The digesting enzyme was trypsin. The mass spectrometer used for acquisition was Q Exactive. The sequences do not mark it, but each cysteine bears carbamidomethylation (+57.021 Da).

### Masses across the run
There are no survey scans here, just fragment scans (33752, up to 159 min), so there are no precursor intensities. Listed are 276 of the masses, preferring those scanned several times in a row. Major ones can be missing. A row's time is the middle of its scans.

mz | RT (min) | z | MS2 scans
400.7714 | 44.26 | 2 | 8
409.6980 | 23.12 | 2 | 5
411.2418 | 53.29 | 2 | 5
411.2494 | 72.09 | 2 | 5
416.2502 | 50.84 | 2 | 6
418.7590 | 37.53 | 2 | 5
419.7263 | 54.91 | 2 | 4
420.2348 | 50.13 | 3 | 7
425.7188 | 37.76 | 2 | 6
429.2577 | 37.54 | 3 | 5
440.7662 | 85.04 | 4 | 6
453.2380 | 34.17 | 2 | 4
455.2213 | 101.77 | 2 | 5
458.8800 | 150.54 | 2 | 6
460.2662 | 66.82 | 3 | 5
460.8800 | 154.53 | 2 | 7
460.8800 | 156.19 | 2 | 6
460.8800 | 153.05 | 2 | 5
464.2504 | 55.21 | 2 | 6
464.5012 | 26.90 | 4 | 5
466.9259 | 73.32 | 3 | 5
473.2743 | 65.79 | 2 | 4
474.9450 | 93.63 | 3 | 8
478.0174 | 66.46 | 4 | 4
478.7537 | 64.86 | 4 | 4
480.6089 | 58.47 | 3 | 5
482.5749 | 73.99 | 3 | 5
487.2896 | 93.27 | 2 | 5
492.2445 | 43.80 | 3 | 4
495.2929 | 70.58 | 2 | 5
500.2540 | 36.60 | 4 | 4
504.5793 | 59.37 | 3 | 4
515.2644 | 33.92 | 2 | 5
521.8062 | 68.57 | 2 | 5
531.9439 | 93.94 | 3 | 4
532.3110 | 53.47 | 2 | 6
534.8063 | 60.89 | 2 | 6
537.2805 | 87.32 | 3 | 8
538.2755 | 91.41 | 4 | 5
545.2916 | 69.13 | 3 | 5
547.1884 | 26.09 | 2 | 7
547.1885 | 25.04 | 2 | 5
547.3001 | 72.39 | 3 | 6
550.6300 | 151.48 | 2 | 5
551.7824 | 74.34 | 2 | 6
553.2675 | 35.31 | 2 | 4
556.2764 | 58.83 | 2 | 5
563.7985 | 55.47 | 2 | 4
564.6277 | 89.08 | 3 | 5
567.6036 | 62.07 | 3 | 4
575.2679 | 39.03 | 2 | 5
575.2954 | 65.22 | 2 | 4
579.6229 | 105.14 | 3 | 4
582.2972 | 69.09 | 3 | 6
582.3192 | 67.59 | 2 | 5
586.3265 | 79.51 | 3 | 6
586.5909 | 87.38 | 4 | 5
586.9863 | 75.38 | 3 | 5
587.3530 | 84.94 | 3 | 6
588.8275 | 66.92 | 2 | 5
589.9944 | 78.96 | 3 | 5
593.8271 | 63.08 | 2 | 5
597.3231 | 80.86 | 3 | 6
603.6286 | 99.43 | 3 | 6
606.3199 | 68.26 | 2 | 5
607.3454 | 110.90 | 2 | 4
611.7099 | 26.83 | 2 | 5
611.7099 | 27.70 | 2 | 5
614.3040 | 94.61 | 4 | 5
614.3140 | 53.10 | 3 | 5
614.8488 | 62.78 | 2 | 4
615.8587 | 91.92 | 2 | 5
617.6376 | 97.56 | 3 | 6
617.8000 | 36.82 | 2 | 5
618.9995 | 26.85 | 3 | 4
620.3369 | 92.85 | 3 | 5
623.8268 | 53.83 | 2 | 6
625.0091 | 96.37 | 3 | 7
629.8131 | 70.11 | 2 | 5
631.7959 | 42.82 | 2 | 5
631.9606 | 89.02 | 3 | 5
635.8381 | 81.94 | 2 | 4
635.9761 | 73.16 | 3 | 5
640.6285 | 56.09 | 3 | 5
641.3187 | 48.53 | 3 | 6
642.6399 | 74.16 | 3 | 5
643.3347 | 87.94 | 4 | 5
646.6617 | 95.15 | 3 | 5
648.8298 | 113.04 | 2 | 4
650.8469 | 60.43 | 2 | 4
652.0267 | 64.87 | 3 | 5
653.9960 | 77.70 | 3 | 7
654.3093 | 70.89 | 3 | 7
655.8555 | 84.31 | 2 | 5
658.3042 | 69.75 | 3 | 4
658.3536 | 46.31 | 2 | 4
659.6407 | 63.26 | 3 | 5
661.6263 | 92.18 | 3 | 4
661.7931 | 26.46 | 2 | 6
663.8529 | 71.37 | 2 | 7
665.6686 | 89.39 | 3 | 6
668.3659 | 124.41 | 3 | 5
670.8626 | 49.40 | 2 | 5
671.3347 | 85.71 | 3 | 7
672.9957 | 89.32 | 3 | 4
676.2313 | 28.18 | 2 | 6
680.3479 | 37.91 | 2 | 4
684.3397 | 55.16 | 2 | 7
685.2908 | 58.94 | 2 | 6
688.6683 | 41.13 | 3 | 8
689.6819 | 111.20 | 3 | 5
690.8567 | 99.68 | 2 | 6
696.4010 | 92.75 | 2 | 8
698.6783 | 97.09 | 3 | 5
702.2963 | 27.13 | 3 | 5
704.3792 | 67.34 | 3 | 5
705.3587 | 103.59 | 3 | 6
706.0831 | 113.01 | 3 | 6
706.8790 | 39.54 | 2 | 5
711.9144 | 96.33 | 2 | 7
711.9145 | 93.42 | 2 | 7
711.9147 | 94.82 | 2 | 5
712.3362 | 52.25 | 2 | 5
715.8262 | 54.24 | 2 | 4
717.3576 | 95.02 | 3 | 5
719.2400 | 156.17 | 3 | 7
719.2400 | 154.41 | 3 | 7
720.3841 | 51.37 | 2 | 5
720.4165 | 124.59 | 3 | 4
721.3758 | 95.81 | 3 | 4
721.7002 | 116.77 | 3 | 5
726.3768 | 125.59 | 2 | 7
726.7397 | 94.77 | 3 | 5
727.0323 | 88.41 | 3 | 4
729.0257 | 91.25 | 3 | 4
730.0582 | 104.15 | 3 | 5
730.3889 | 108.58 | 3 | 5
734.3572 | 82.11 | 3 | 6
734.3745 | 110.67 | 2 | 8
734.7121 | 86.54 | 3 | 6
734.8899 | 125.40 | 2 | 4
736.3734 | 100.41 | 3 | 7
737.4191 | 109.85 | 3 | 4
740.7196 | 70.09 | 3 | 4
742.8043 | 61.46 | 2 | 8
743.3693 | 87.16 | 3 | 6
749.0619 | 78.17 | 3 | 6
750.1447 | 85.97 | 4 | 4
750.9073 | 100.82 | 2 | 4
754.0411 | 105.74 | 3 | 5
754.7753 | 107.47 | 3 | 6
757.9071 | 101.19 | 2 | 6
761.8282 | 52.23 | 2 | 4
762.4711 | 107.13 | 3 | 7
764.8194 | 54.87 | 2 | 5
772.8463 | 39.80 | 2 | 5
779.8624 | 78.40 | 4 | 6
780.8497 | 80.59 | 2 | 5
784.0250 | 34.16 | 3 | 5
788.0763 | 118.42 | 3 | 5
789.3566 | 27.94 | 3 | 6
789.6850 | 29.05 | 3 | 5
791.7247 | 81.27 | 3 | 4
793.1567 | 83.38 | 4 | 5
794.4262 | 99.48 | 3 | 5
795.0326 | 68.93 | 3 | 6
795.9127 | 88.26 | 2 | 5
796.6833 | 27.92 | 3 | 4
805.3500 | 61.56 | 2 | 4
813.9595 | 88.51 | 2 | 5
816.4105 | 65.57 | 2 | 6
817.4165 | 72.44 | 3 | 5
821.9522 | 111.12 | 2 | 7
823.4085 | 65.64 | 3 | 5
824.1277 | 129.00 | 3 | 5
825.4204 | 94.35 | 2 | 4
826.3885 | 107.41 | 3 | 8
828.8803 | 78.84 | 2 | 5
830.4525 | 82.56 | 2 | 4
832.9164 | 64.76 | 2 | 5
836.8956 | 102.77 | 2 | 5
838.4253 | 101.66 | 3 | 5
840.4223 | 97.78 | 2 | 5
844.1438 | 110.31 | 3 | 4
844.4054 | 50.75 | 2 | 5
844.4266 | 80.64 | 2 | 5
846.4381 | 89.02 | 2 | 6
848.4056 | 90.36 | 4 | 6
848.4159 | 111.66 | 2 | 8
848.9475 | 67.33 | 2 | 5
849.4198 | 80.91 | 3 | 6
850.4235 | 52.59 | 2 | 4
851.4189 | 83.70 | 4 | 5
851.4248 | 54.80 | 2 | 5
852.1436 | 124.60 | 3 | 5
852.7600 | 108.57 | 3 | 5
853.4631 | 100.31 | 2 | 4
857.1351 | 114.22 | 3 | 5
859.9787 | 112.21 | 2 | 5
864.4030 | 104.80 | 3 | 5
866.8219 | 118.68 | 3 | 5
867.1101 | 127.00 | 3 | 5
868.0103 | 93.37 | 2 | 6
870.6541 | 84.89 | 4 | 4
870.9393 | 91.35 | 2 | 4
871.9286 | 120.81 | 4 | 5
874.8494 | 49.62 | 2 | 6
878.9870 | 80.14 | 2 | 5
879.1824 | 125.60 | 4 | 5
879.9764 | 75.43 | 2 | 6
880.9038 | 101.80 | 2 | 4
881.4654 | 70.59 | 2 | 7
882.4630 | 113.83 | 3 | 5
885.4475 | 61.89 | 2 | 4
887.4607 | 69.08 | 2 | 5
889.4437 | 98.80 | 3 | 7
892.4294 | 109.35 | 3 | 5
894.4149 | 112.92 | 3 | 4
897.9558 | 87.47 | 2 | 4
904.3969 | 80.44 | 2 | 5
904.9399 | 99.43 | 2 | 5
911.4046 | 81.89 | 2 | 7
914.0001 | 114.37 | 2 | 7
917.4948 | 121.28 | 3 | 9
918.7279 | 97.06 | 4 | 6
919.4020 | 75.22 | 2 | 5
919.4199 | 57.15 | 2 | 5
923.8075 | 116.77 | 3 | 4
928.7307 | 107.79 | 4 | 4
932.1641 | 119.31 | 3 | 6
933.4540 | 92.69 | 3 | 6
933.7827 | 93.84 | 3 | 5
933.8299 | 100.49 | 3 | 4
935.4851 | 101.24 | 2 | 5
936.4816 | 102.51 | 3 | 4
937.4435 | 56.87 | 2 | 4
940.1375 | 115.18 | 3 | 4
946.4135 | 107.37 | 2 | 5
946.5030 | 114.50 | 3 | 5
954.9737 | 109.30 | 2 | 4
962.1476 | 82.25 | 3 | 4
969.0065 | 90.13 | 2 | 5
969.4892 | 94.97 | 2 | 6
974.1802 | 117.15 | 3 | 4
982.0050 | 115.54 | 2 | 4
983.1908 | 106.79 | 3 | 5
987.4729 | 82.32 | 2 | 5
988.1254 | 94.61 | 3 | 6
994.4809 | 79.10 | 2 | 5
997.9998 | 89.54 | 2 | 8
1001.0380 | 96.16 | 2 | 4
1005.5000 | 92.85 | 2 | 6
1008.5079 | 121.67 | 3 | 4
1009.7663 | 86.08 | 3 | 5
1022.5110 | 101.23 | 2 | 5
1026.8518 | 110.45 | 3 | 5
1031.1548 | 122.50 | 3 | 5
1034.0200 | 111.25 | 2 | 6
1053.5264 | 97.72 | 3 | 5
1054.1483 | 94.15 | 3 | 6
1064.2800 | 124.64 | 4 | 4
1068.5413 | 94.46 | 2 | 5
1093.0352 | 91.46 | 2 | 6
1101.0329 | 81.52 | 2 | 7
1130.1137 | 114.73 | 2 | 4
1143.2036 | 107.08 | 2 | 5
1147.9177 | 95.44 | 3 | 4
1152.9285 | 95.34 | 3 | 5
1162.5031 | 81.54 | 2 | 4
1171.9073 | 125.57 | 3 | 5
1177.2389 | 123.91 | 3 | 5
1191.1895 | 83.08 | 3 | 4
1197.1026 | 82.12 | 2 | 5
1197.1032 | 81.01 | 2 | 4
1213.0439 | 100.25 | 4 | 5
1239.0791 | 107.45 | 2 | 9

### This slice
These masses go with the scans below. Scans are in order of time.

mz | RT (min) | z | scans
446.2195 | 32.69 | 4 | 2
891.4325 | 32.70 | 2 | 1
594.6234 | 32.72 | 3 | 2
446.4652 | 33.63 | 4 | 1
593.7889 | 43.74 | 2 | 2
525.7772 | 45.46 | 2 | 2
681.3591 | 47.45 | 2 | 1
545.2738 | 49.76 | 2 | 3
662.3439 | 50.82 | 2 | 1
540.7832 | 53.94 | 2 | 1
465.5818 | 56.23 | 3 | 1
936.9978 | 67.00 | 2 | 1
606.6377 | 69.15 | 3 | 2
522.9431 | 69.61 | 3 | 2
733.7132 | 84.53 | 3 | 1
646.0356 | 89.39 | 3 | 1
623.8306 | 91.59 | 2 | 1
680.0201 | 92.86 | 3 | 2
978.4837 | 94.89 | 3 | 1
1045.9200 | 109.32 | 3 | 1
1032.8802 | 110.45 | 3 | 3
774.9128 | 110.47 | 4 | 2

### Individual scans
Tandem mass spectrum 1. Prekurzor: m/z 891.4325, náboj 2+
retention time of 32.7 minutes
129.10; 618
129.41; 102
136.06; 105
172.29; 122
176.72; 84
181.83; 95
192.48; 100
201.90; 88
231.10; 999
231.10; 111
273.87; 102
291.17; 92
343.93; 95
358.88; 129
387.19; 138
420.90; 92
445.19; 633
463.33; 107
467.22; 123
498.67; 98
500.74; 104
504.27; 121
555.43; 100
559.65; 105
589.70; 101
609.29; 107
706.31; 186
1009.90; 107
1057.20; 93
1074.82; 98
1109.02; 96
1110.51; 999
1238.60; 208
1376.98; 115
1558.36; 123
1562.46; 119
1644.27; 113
Interpretation: TEVDVKPEENHVEEK [0.90]
What each peak is: 504.27 = y4, 1110.51 = y9, 1238.60 = y10, 231.10 = b2, 445.19 = b4, 129.10 = y1-H2O, 387.19 = y3-H2O, 706.31 = PEENHV internal

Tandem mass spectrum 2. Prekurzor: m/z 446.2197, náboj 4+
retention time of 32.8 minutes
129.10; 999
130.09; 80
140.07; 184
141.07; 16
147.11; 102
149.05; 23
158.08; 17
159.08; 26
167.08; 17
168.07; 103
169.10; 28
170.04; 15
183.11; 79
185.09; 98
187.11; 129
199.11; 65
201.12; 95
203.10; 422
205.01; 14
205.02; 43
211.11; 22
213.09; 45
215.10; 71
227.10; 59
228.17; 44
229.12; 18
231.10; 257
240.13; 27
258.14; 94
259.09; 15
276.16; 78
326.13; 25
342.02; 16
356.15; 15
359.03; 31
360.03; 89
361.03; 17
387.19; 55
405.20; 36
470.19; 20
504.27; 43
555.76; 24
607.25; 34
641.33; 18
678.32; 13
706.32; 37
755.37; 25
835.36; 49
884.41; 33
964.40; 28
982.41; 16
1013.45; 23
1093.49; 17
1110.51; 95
Same neutral mass as scan 1, at another charge and at about the same time. The peaks in common include scan 1's b2, y4 and y9.
Interpretation: TEVDVKPEENHVEEK [0.99]
What each peak is: 147.11 = y1, 276.16 = y2, 405.20 = y3, 203.10 = y3++, 504.27 = y4, 641.33 = y5, 755.37 = y6, 884.41 = y7, 1013.45 = y8, 1110.51 = y9, 555.76 = y9++, 231.10 = b2, 129.10 = y1-H2O, 130.09 = y1-NH3, 258.14 = y2-H2O, 387.19 = y3-H2O, 1093.49 = y9-NH3, 213.09 = b2-H2O, 356.15 = PEE internal, 470.19 = PEEN internal, 607.25 = PEENH internal, 706.32 = PEENHV internal

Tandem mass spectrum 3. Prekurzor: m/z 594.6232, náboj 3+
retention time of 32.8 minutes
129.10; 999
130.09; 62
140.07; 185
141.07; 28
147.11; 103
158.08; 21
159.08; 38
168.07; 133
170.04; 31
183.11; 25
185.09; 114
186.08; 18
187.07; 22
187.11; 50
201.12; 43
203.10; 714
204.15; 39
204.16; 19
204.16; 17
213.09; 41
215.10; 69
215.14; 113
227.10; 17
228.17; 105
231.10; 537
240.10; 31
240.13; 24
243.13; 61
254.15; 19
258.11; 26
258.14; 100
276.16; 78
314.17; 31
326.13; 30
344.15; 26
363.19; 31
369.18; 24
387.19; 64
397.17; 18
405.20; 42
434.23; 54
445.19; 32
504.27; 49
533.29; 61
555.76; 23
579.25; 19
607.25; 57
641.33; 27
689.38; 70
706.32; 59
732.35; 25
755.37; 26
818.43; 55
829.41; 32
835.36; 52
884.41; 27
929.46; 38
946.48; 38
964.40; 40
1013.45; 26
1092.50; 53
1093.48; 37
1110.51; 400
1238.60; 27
Same neutral mass as scan 2, in a different charge state and at about the same time. Recurring here: that scan's y3++, y4, y5, y6, y7, y8, y9 and y9++.
Interpretation: TEVDVKPEENHVEEK [0.99]
What each peak is: 147.11 = y1, 276.16 = y2, 405.20 = y3, 203.10 = y3++, 504.27 = y4, 641.33 = y5, 755.37 = y6, 884.41 = y7, 1013.45 = y8, 1110.51 = y9, 555.76 = y9++, 1238.60 = y10, 231.10 = b2, 445.19 = b4, 129.10 = y1-H2O, 130.09 = y1-NH3, 258.14 = y2-H2O, 387.19 = y3-H2O, 1092.50 = y9-H2O, 1093.48 = y9-NH3, 213.09 = b2-H2O, 187.11 = VD-CO internal, 215.10 = VD internal, 227.10 = PE internal, 228.17 = VK internal, 314.17 = VDV internal, 326.13 = EVD-H2O internal, 344.15 = EVD internal, 607.25 = PEENH internal, 706.32 = PEENHV internal
Probable second peptide in the scan: LEQEGVVASEK, charge 2, m/z 594.81; its peaks: 243.13 = b2, 363.19 = y3, 434.23 = y4, 533.29 = y5, 689.38 = y7, 818.43 = y8, 946.48 = y9

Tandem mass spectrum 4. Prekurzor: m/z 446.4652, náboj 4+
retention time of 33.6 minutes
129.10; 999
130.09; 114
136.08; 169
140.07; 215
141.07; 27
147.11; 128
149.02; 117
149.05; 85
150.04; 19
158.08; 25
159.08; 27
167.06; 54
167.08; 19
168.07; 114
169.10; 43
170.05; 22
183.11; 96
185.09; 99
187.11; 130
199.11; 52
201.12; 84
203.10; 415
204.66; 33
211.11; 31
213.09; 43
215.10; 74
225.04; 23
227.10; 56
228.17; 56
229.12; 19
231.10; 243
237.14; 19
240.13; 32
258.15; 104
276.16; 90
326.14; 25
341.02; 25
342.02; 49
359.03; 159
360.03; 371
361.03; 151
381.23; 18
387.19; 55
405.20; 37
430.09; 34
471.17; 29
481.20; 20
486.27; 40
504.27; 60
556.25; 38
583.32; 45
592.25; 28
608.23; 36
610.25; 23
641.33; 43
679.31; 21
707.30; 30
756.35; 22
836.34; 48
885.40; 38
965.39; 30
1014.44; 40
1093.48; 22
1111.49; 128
Relative to scan 1, the neutral mass is about 0.98 Da heavier. Shared peaks include scan 1's b2 and y4. Shifted by that mass: that scan's y9 to 1111.49.
Interpretation: TEVDVKPEEN[Deamidated]HVEEK [0.99]
What each peak is: 147.11 = y1, 276.16 = y2, 405.20 = y3, 203.10 = y3++, 504.27 = y4, 641.33 = y5, 756.35 = y6, 885.40 = y7, 1014.44 = y8, 1111.49 = y9, 556.25 = y9++, 231.10 = b2, 129.10 = y1-H2O, 130.09 = y1-NH3, 258.15 = y2-H2O, 387.19 = y3-H2O, 1093.48 = y9-H2O, 213.09 = b2-H2O, 471.17 = PEEN[Deamidated] internal, 481.20 = EN[Deamidated]HV internal, 608.23 = PEEN[Deamidated]H internal, 707.30 = PEEN[Deamidated]HV internal

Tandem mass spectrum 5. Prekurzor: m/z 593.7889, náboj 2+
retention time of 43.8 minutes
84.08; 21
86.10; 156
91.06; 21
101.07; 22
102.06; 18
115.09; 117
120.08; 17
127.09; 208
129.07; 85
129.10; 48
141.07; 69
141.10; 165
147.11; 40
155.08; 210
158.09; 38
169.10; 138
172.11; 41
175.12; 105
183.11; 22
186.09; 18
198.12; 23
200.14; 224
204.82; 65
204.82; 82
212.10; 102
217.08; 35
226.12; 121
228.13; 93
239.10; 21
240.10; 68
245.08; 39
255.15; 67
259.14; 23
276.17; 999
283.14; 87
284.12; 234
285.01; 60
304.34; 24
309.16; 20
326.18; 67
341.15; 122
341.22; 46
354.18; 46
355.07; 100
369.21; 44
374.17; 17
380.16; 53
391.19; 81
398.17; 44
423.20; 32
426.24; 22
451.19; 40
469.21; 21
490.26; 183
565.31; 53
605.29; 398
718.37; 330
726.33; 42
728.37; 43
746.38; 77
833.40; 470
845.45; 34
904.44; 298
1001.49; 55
Interpretation: AGGPADIDVDTR [0.99]
What each peak is: 175.12 = y1, 276.17 = y2, 391.19 = y3, 490.26 = y4, 605.29 = y5, 718.37 = y6, 833.40 = y7, 904.44 = y8, 1001.49 = y9, 129.07 = b2, 186.09 = b3, 283.14 = b4, 354.18 = b5, 469.21 = b6, 259.14 = y2-NH3, 374.17 = y3-NH3, 451.19 = b6-H2O, 101.07 = a2, 158.09 = a3, 255.15 = a4, 326.18 = a5, 127.09 = GP-CO internal, 141.10 = PA-CO internal, 155.08 = GP internal, 169.10 = PA internal, 212.10 = GGP internal, 217.08 = DT internal, 226.12 = GPA internal, 284.12 = PAD internal, 341.15 = GPAD internal, 86.10 = immonium L/I

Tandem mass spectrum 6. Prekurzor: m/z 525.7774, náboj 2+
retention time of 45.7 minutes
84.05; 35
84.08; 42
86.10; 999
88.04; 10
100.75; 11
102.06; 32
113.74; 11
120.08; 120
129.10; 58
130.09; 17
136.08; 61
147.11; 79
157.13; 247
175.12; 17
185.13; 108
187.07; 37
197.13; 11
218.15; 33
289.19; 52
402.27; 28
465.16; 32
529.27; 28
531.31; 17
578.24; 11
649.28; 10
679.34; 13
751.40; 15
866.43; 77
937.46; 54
Interpretation: IADGYELAAK [0.99]
What each peak is: 147.11 = y1, 218.15 = y2, 289.19 = y3, 402.27 = y4, 531.31 = y5, 751.40 = y7, 866.43 = y8, 937.46 = y9, 185.13 = b2, 649.28 = b6, 129.10 = y1-H2O, 130.09 = y1-NH3, 157.13 = a2, 187.07 = AD internal, 465.16 = DGYE internal, 84.05 = immonium E-H2O, 84.08 = immonium K-NH3, 86.10 = immonium L/I, 88.04 = immonium D, 102.06 = immonium E, 136.08 = immonium Y

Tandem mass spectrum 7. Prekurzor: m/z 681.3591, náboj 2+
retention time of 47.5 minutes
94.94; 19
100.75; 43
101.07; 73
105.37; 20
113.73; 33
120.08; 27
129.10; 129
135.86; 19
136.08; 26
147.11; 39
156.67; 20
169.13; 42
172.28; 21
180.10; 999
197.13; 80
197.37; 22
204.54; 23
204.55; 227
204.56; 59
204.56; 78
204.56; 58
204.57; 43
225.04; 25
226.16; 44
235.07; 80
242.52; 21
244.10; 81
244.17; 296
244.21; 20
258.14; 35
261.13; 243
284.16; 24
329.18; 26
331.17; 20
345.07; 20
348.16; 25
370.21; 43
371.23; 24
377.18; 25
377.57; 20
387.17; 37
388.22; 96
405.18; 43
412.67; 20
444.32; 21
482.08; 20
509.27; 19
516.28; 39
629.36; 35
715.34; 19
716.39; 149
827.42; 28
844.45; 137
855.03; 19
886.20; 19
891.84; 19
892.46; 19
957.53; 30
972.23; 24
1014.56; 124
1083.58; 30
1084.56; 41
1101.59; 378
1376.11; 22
Interpretation: IM[Oxidation]SGLQSLQGSPK [0.99]
What each peak is: 147.11 = y1, 244.17 = y2, 388.22 = y4, 516.28 = y5, 629.36 = y6, 716.39 = y7, 844.45 = y8, 957.53 = y9, 1014.56 = y10, 1101.59 = y11, 261.13 = b2, 348.16 = b3, 405.18 = b4, 129.10 = y1-H2O, 226.16 = y2-H2O, 370.21 = y4-H2O, 827.42 = y8-NH3, 1083.58 = y11-H2O, 1084.56 = y11-NH3, 197.13 = b2-CH4SO, 284.16 = b3-CH4SO, 387.17 = b4-H2O, 715.34 = b7-H2O, 377.18 = a4, 235.07 = M[Oxidation]S internal, 258.14 = SGL internal, 329.18 = LQS internal, 101.07 = immonium Q

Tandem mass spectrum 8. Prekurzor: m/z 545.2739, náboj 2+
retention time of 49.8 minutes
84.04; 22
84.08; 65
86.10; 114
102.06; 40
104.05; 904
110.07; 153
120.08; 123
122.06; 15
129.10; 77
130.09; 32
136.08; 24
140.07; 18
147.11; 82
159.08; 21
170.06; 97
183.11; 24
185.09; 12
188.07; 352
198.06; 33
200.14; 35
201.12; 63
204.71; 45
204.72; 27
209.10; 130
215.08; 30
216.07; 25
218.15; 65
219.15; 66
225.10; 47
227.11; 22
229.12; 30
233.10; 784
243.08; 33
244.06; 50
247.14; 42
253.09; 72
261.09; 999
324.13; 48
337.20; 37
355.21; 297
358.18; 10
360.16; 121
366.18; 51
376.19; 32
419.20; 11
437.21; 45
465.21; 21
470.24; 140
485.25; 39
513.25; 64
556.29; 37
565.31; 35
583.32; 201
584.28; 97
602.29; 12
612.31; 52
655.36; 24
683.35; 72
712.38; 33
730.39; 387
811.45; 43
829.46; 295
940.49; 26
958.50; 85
Interpretation: MEVFLDHAK [0.99]
What each peak is: 147.11 = y1, 218.15 = y2, 355.21 = y3, 470.24 = y4, 583.32 = y5, 730.39 = y6, 829.46 = y7, 958.50 = y8, 261.09 = b2, 360.16 = b3, 129.10 = y1-H2O, 130.09 = y1-NH3, 200.14 = y2-H2O, 201.12 = y2-NH3, 337.20 = y3-H2O, 565.31 = y5-H2O, 712.38 = y6-H2O, 811.45 = y7-H2O, 940.49 = y8-H2O, 243.08 = b2-H2O, 233.10 = a2, 209.10 = HA internal, 219.15 = VF-CO internal, 225.10 = DH-CO internal, 229.12 = EV internal, 247.14 = VF internal, 253.09 = DH internal, 324.13 = DHA internal, 358.18 = EVF-H2O internal, 366.18 = LDH internal, 376.19 = EVF internal, 437.21 = LDHA internal, 513.25 = FLDH internal, 84.04 = immonium E-H2O, 84.08 = immonium K-NH3, 86.10 = immonium L/I, 102.06 = immonium E, 104.05 = immonium M, 110.07 = immonium H, 120.08 = immonium F

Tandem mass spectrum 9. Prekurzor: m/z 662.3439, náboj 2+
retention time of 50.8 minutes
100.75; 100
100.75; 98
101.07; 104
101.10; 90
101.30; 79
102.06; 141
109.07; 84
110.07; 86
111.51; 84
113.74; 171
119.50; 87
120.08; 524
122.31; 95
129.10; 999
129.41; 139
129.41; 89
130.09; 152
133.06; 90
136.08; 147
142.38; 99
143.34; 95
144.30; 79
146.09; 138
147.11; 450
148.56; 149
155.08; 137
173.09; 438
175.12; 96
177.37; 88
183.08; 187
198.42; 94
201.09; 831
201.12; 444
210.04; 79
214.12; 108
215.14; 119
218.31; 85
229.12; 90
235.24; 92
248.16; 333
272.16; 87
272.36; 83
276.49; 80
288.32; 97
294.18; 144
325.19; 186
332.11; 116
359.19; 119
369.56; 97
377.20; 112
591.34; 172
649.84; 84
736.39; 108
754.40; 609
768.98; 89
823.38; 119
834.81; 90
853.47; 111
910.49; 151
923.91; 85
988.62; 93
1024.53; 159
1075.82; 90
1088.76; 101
Interpretation: EAVNGVYTIETK [0.99]
What each peak is: 147.11 = y1, 248.16 = y2, 377.20 = y3, 591.34 = y5, 754.40 = y6, 853.47 = y7, 910.49 = y8, 1024.53 = y9, 201.09 = b2, 129.10 = y1-H2O, 130.09 = y1-NH3, 359.19 = y3-H2O, 736.39 = y6-H2O, 183.08 = b2-H2O, 102.06 = a1, 173.09 = a2, 272.16 = a3, 136.08 = immonium Y

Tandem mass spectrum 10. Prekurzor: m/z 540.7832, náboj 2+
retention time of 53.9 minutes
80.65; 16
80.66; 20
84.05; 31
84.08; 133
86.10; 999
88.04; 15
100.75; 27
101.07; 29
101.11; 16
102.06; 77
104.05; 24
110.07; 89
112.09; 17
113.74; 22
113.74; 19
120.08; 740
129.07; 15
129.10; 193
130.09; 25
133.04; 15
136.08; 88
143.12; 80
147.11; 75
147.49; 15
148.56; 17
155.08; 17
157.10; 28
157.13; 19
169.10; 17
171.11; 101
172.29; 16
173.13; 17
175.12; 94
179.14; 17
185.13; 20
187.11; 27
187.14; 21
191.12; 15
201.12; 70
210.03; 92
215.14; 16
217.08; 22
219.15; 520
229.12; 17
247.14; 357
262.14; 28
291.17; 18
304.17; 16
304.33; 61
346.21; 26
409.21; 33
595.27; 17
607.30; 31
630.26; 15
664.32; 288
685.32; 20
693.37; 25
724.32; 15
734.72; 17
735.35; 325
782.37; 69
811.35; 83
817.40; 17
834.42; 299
Interpretation: FVVAGGFNNR [0.98]
What each peak is: 175.12 = y1, 607.30 = y5, 664.32 = y6, 735.35 = y7, 834.42 = y8, 247.14 = b2, 346.21 = b3, 817.40 = y8-NH3, 219.15 = a2, 101.07 = AG-CO internal, 129.07 = AG internal, 143.12 = VA-CO internal, 171.11 = VA internal, 112.09 = immonium R-NH3, 120.08 = immonium F

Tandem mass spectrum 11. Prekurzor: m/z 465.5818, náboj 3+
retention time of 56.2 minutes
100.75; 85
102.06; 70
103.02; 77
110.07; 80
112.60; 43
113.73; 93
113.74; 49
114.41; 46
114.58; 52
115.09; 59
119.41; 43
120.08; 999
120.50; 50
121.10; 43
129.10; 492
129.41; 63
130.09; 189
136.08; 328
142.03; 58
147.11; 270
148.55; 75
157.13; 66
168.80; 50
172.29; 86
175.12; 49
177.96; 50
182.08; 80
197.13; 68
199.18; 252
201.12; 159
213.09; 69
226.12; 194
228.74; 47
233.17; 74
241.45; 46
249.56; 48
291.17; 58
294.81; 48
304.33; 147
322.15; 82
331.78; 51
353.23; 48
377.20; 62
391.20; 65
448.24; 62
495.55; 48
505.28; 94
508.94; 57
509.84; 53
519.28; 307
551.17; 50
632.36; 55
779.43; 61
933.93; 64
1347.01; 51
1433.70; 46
Interpretation: FKDPQFLAATEK [0.99]
What each peak is: 147.11 = y1, 377.20 = y3, 448.24 = y4, 519.28 = y5, 632.36 = y6, 779.43 = y7, 391.20 = b3, 129.10 = y1-H2O, 130.09 = y1-NH3, 102.06 = immonium E, 120.08 = immonium F

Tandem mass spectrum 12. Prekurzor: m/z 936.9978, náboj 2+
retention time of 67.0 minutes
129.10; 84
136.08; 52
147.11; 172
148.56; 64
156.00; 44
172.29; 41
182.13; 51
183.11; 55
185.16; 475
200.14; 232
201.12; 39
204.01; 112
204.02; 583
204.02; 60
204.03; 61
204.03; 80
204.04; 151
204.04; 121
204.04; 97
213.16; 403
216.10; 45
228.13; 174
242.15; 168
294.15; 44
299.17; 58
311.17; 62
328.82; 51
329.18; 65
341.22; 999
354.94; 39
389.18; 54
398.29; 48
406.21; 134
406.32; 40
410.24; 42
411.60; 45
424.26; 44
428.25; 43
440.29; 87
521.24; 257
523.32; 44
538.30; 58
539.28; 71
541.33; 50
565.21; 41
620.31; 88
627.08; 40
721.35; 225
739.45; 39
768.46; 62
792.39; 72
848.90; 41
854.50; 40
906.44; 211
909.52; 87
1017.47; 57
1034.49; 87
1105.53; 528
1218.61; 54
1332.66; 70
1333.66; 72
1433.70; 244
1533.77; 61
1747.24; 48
Interpretation: VIQVTNIAQNATVDQMK [0.99]
What each peak is: 147.11 = y1, 406.21 = y3, 521.24 = y4, 620.31 = y5, 721.35 = y6, 792.39 = y7, 906.44 = y8, 1034.49 = y9, 1105.53 = y10, 1218.61 = y11, 1332.66 = y12, 1433.70 = y13, 213.16 = b2, 341.22 = b3, 440.29 = b4, 541.33 = b5, 768.46 = b7, 129.10 = y1-H2O, 389.18 = y3-NH3, 1017.47 = y9-NH3, 523.32 = b5-H2O, 185.16 = a2, 183.11 = VT-H2O internal, 200.14 = QV-CO internal, 201.12 = VT internal, 216.10 = TN internal, 228.13 = QV internal, 242.15 = IQ internal, 299.17 = NIA internal, 311.17 = QVT-H2O internal, 329.18 = QVT internal, 428.25 = VTNI internal, 1333.66 = y12 isotope

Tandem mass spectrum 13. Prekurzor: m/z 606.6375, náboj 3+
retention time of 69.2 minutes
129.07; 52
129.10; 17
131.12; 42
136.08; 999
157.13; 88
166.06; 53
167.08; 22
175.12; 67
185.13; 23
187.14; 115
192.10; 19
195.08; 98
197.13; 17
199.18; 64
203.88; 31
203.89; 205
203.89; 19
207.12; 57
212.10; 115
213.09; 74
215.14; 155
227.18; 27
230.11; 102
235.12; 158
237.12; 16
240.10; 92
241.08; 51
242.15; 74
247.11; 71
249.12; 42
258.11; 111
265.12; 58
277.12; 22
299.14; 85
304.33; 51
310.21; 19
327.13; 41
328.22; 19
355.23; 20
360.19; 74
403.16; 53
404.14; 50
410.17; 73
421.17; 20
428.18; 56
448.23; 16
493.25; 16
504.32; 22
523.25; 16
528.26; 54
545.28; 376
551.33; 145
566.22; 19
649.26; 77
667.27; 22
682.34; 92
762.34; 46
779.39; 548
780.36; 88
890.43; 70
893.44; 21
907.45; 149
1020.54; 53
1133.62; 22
Interpretation: QEYYTLIQPHPSWR [0.99]
What each peak is: 175.12 = y1, 448.23 = y3, 545.28 = y4, 682.34 = y5, 779.39 = y6, 907.45 = y7, 1020.54 = y8, 1133.62 = y9, 258.11 = b2, 421.17 = b3, 528.26 = y4-NH3, 890.43 = y7-NH3, 240.10 = b2-H2O, 241.08 = b2-NH3, 403.16 = b3-H2O, 404.14 = b3-NH3, 566.22 = b4-H2O, 667.27 = b5-H2O, 780.36 = b6-H2O, 893.44 = b7-H2O, 230.11 = a2, 187.14 = TL-CO internal, 197.13 = TL-H2O internal, 199.18 = LI-CO internal, 207.12 = PH-CO internal, 215.14 = TL internal, 227.18 = LI internal, 235.12 = PH internal, 237.12 = YT-CO internal, 242.15 = IQ internal, 247.11 = YT-H2O internal, 265.12 = YT internal, 299.14 = YY-CO internal, 310.21 = TLI-H2O internal, 327.13 = YY internal, 328.22 = TLI internal, 355.23 = LIQ internal, 410.17 = YYT-H2O internal, 428.18 = YYT internal, 136.08 = immonium Y

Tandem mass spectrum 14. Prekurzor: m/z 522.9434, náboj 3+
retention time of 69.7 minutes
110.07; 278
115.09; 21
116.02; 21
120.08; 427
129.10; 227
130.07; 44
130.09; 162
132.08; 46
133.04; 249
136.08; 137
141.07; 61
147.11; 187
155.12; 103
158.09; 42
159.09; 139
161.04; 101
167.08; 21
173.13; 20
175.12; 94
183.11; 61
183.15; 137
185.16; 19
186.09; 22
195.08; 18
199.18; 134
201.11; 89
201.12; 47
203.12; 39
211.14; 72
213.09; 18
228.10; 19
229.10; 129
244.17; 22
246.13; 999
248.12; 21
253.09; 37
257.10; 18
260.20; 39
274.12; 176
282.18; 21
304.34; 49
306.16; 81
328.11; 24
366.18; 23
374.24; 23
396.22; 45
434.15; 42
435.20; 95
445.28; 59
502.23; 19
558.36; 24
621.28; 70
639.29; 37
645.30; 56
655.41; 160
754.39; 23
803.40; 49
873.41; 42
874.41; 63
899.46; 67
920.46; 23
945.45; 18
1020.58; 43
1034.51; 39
Interpretation: CICILDHPIANIK [0.99]
What each peak is: 147.11 = y1, 260.20 = y2, 374.24 = y3, 445.28 = y4, 558.36 = y5, 655.41 = y6, 1020.58 = y9, 274.12 = b2, 434.15 = b3, 129.10 = y1-H2O, 130.09 = y1-NH3, 133.04 = a1, 246.13 = a2, 158.09 = AN-CO internal, 183.15 = PI-CO internal, 186.09 = AN internal, 211.14 = PI internal, 253.09 = DH internal, 282.18 = PIA internal, 366.18 = LDH internal, 396.22 = PIAN internal, 502.23 = CILD internal, 110.07 = immonium H

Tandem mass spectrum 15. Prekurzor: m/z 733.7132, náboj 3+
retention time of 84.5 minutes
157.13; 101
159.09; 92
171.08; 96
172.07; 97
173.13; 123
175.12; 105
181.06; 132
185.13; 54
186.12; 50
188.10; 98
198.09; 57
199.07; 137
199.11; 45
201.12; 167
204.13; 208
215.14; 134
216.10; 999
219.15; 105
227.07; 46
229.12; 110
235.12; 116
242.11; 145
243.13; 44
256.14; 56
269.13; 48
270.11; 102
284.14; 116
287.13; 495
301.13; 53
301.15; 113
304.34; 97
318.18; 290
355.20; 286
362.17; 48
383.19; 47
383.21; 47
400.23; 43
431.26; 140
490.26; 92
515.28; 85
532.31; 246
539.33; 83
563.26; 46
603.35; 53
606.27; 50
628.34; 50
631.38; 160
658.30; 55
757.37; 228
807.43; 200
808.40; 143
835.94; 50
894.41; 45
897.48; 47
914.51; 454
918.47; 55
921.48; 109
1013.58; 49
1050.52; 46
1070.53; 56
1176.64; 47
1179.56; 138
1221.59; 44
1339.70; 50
Interpretation: TNALEPPHYYVPWVTLNGK [0.99]
What each peak is: 204.13 = y2, 318.18 = y3, 431.26 = y4, 532.31 = y5, 631.38 = y6, 914.51 = y8, 1013.58 = y9, 1176.64 = y10, 1339.70 = y11, 835.94 = y14++, 216.10 = b2, 287.13 = b3, 186.12 = y2-H2O, 301.15 = y3-NH3, 515.28 = y5-NH3, 400.23 = y7-H2O++, 897.48 = y8-NH3, 198.09 = b2-H2O, 199.07 = b2-NH3, 269.13 = b3-H2O, 270.11 = b3-NH3, 383.19 = b4-NH3, 188.10 = a2, 157.13 = AL-CO internal, 172.07 = NG internal, 173.13 = VT-CO internal, 185.13 = AL internal, 201.12 = VT internal, 215.14 = TL internal, 235.12 = PH internal, 243.13 = LE internal, 256.14 = PW-CO internal, 284.14 = PW internal, 301.13 = HY internal, 383.21 = VPW internal, 563.26 = HYYV internal, 658.30 = PPHYY internal, 757.37 = PPHYYV internal, 159.09 = immonium W

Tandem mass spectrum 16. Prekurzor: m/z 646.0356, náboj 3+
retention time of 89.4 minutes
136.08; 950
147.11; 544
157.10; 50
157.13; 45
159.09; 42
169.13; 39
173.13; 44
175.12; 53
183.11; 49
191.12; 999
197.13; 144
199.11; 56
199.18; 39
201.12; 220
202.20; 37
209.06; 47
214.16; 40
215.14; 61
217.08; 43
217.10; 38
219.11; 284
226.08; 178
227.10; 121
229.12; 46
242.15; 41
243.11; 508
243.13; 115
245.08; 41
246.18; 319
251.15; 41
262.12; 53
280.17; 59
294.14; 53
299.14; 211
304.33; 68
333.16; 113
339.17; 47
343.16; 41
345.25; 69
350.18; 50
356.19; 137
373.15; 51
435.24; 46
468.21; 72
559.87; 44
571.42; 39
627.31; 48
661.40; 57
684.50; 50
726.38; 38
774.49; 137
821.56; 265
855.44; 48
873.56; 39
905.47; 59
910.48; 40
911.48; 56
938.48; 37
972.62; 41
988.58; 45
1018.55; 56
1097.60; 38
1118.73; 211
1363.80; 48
Interpretation: AFNQLEDPSIHLLLVVK [0.99]
What each peak is: 147.11 = y1, 246.18 = y2, 345.25 = y3, 173.13 = y3++, 571.42 = y5, 684.50 = y6, 821.56 = y7, 1118.73 = y10, 559.87 = y10++, 219.11 = b2, 333.16 = b3, 191.12 = a2, 356.19 = NQL internal, 435.24 = PSIH internal, 661.40 = PSIHLL internal

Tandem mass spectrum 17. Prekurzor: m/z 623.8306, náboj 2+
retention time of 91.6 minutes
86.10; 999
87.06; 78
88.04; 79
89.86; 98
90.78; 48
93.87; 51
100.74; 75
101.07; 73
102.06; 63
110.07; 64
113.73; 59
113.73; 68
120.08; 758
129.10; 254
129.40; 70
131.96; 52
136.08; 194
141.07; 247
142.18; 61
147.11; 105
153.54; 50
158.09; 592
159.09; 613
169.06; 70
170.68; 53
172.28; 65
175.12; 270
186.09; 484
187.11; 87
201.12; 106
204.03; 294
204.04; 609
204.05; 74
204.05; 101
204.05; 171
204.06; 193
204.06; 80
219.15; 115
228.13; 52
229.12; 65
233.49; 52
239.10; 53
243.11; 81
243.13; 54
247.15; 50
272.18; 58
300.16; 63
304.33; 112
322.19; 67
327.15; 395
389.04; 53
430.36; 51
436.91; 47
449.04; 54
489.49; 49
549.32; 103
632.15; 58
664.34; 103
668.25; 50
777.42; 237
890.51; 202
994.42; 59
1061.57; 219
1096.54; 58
Interpretation: NAGNLLDNLFR [0.99]
What each peak is: 175.12 = y1, 322.19 = y2, 549.32 = y4, 664.34 = y5, 777.42 = y6, 890.51 = y7, 1061.57 = y9, 186.09 = b2, 243.11 = b3, 169.06 = b2-NH3, 87.06 = a1, 158.09 = a2, 201.12 = LD-CO internal, 228.13 = NL internal, 229.12 = LD internal, 86.10 = immonium L/I, 88.04 = immonium D, 120.08 = immonium F

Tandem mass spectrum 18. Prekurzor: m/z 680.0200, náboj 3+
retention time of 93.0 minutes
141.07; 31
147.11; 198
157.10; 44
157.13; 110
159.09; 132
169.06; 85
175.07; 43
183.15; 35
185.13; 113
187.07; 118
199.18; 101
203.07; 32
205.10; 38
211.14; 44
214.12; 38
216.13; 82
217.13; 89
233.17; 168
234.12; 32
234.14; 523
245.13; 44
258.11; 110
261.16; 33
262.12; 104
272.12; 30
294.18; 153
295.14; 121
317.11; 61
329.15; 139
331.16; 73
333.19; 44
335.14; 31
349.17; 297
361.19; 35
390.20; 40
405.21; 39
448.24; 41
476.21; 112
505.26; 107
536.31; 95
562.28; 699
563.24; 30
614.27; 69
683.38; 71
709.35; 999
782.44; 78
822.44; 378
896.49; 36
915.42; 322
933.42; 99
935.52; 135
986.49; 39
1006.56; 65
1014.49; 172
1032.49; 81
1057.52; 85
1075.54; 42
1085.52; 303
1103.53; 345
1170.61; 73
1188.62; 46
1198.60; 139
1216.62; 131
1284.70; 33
Interpretation: EGAMSRPFGVALLFGGVDSK [0.99]
What each peak is: 147.11 = y1, 234.14 = y2, 349.17 = y3, 448.24 = y4, 505.26 = y5, 562.28 = y6, 709.35 = y7, 822.44 = y8, 935.52 = y9, 1006.56 = y10, 187.07 = b2, 258.11 = b3, 933.42 = b9, 1032.49 = b10, 1103.53 = b11, 1216.62 = b12, 216.13 = y2-H2O, 331.16 = y3-H2O, 169.06 = b2-H2O, 614.27 = b6-H2O, 915.42 = b9-H2O, 1014.49 = b10-H2O, 1085.52 = b11-H2O, 1198.60 = b12-H2O, 1075.54 = a11, 1188.62 = a12, 157.10 = GV internal, 157.13 = AL-CO internal, 175.07 = DS-CO internal, 185.13 = AL internal, 203.07 = DS internal, 205.10 = FG internal, 214.12 = GGV internal, 217.13 = PF-CO internal, 233.17 = LF-CO internal, 245.13 = PF internal, 261.16 = LF internal, 262.12 = FGG internal, 272.12 = GVD internal, 329.15 = GGVD internal, 361.19 = FGGV internal

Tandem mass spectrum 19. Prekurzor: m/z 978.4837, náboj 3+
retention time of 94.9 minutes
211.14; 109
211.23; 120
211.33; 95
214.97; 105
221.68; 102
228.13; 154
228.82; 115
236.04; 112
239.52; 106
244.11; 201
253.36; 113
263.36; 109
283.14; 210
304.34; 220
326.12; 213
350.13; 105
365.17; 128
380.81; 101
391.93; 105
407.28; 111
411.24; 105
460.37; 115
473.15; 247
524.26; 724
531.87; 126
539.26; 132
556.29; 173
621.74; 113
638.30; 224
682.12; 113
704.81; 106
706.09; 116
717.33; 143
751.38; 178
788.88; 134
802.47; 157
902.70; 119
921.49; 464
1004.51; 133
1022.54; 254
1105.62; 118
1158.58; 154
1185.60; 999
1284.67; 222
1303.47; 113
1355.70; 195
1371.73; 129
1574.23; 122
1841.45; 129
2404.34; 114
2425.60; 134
Interpretation: WGVNVQAYSGSPANFAVYTGLLNPHDR [0.90]
What each peak is: 524.26 = y4, 638.30 = y5, 751.38 = y6, 921.49 = y8, 1022.54 = y9, 1185.60 = y10, 1284.67 = y11, 1355.70 = y12, 244.11 = b2, 556.29 = b5, 539.26 = b5-NH3, 228.13 = VQ internal, 283.14 = PAN internal

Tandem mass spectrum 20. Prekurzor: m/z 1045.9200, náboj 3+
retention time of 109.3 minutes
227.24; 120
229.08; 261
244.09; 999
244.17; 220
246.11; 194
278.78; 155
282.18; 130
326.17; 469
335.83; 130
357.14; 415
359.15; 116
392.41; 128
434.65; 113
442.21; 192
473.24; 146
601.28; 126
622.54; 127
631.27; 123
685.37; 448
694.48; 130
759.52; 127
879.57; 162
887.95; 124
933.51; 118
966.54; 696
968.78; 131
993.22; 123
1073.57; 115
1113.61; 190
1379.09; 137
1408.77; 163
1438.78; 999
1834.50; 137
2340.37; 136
Interpretation: LGVKPLASIVGFADASVAPIDFPIAPAAAMPK via the M+1 peak [0.60]
What each peak is: 244.17 = y2, 685.37 = y7, 966.54 = y10, 1113.61 = y11, 1438.78 = y14, 879.57 = b9, 282.18 = PLA internal, 326.17 = PID internal, 442.21 = PAAAM internal, 473.24 = PIDF internal

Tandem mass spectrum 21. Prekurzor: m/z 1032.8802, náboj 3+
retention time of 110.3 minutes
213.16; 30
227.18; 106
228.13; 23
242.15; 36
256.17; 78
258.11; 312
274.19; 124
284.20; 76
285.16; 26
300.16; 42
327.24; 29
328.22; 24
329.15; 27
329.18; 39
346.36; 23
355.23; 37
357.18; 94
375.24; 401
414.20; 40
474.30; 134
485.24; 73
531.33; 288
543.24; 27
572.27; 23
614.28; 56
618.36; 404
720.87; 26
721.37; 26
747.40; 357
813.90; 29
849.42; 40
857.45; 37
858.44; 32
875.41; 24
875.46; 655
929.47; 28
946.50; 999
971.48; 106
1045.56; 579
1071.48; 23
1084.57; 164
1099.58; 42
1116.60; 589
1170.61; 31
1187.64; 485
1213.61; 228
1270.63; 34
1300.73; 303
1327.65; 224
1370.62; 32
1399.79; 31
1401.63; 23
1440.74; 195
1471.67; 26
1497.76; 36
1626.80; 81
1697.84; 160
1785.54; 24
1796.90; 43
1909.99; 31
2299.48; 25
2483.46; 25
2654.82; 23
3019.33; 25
Interpretation: ILTVEDHYLEGGLGEAVLAAVAQESGVTVR [0.99]
What each peak is: 274.19 = y2, 375.24 = y3, 474.30 = y4, 531.33 = y5, 618.36 = y6, 747.40 = y7, 875.46 = y8, 946.50 = y9, 1045.56 = y10, 1116.60 = y11, 1187.64 = y12, 1300.73 = y13, 1399.79 = y14, 227.18 = b2, 328.22 = b3, 971.48 = b8, 1084.57 = b9, 1213.61 = b10, 1270.63 = b11, 1327.65 = b12, 1440.74 = b13, 720.87 = b13++, 1497.76 = b14, 1626.80 = b15, 813.90 = b15++, 1697.84 = b16, 849.42 = b16++, 1796.90 = b17, 1909.99 = b18, 857.45 = y8-H2O, 858.44 = y8-NH3, 929.47 = y9-NH3, 1099.58 = y11-NH3, 1170.61 = y12-NH3, 213.16 = VL internal, 228.13 = GGL internal, 242.15 = AAV internal, 256.17 = LAA internal, 258.11 = QE internal, 284.20 = AVL internal, 285.16 = GGLG internal, 300.16 = LEG internal, 329.15 = AQE internal, 355.23 = AVLA internal, 357.18 = LEGG internal, 721.37 = b13++ isotope

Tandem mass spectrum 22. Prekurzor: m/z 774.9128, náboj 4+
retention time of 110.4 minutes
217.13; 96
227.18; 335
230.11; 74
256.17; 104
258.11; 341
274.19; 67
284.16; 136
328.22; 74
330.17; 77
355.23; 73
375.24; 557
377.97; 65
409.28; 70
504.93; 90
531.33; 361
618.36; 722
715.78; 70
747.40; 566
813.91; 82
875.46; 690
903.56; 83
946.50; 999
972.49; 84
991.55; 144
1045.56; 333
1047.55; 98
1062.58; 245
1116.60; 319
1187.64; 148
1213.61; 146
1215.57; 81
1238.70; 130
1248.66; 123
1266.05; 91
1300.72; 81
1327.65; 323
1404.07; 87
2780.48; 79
Same neutral mass as scan 21, at another charge and at about the same time. Shared peaks include that scan's y6, y7, y8, y9, y10, y11, y12 and y13.
Interpretation: ILTVEDHYLEGGLGEAVLAAVAQESGVTVR [0.99]
What each peak is: 274.19 = y2, 375.24 = y3, 531.33 = y5, 618.36 = y6, 747.40 = y7, 875.46 = y8, 946.50 = y9, 1045.56 = y10, 1116.60 = y11, 1187.64 = y12, 1300.72 = y13, 227.18 = b2, 328.22 = b3, 1213.61 = b10, 1327.65 = b12, 813.91 = b15++, 409.28 = b4-H2O, 230.11 = QE-CO internal, 256.17 = LAA internal, 258.11 = QE internal, 330.17 = TVE internal, 355.23 = AVLA internal

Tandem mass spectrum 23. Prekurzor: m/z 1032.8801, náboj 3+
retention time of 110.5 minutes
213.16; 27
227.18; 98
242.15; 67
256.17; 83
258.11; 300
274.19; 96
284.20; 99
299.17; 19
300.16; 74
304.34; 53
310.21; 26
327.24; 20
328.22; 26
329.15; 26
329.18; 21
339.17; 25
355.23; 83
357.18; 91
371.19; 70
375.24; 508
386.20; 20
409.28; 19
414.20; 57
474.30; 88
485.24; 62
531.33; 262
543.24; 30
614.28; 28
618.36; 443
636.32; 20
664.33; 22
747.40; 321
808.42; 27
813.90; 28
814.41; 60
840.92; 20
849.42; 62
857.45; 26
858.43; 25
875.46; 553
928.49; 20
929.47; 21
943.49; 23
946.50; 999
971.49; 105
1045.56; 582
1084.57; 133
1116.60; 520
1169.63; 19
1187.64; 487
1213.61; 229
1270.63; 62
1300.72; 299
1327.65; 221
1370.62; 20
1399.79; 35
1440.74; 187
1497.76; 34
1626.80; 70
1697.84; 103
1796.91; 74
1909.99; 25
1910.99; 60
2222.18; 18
The same precursor as scan 21 and at about the same time. Shared peaks include that scan's y7, y8, y9, y10, y11, y12, y13 and y14.
Interpretation: ILTVEDHYLEGGLGEAVLAAVAQESGVTVR [0.99]
What each peak is: 274.19 = y2, 375.24 = y3, 474.30 = y4, 531.33 = y5, 618.36 = y6, 747.40 = y7, 875.46 = y8, 946.50 = y9, 1045.56 = y10, 1116.60 = y11, 1187.64 = y12, 1300.72 = y13, 1399.79 = y14, 227.18 = b2, 328.22 = b3, 808.42 = b7, 971.49 = b8, 1084.57 = b9, 1213.61 = b10, 1270.63 = b11, 1327.65 = b12, 664.33 = b12++, 1440.74 = b13, 1497.76 = b14, 1626.80 = b15, 813.90 = b15++, 1697.84 = b16, 849.42 = b16++, 1796.91 = b17, 1909.99 = b18, 2222.18 = b22, 857.45 = y8-H2O, 858.43 = y8-NH3, 928.49 = y9-H2O, 929.47 = y9-NH3, 1169.63 = y12-H2O, 310.21 = b3-H2O, 409.28 = b4-H2O, 943.49 = a8, 213.16 = VL internal, 242.15 = AAV internal, 256.17 = LAA internal, 258.11 = QE internal, 284.20 = AVL internal, 299.17 = VAQ internal, 300.16 = LEG internal, 329.15 = AQE internal, 355.23 = AVLA internal, 357.18 = LEGG internal, 371.19 = LGEA internal

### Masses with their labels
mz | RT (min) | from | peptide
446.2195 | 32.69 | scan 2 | TEVDVKPEENHVEEK
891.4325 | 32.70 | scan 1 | TEVDVKPEENHVEEK
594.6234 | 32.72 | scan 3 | TEVDVKPEENHVEEK
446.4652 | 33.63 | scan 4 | TEVDVKPEEN[Deamidated]HVEEK
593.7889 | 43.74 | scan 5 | AGGPADIDVDTR
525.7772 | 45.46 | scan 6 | IADGYELAAK
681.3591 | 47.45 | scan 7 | IM[Oxidation]SGLQSLQGSPK
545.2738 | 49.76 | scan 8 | MEVFLDHAK
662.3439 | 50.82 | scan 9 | EAVNGVYTIETK
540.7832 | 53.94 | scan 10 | FVVAGGFNNR
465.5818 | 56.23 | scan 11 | FKDPQFLAATEK
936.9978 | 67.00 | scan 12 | VIQVTNIAQNATVDQMK
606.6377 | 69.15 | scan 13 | QEYYTLIQPHPSWR
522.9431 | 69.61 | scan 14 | CICILDHPIANIK
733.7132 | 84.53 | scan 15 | TNALEPPHYYVPWVTLNGK
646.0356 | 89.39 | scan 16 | AFNQLEDPSIHLLLVVK
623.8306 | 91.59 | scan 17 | NAGNLLDNLFR
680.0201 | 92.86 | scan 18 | EGAMSRPFGVALLFGGVDSK
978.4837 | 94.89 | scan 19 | WGVNVQAYSGSPANFAVYTGLLNPHDR
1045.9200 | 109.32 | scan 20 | LGVKPLASIVGFADASVAPIDFPIAPAAAMPK via the M+1 peak (uncertain)
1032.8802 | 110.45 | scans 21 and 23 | ILTVEDHYLEGGLGEAVLAAVAQESGVTVR
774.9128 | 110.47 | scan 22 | ILTVEDHYLEGGLGEAVLAAVAQESGVTVR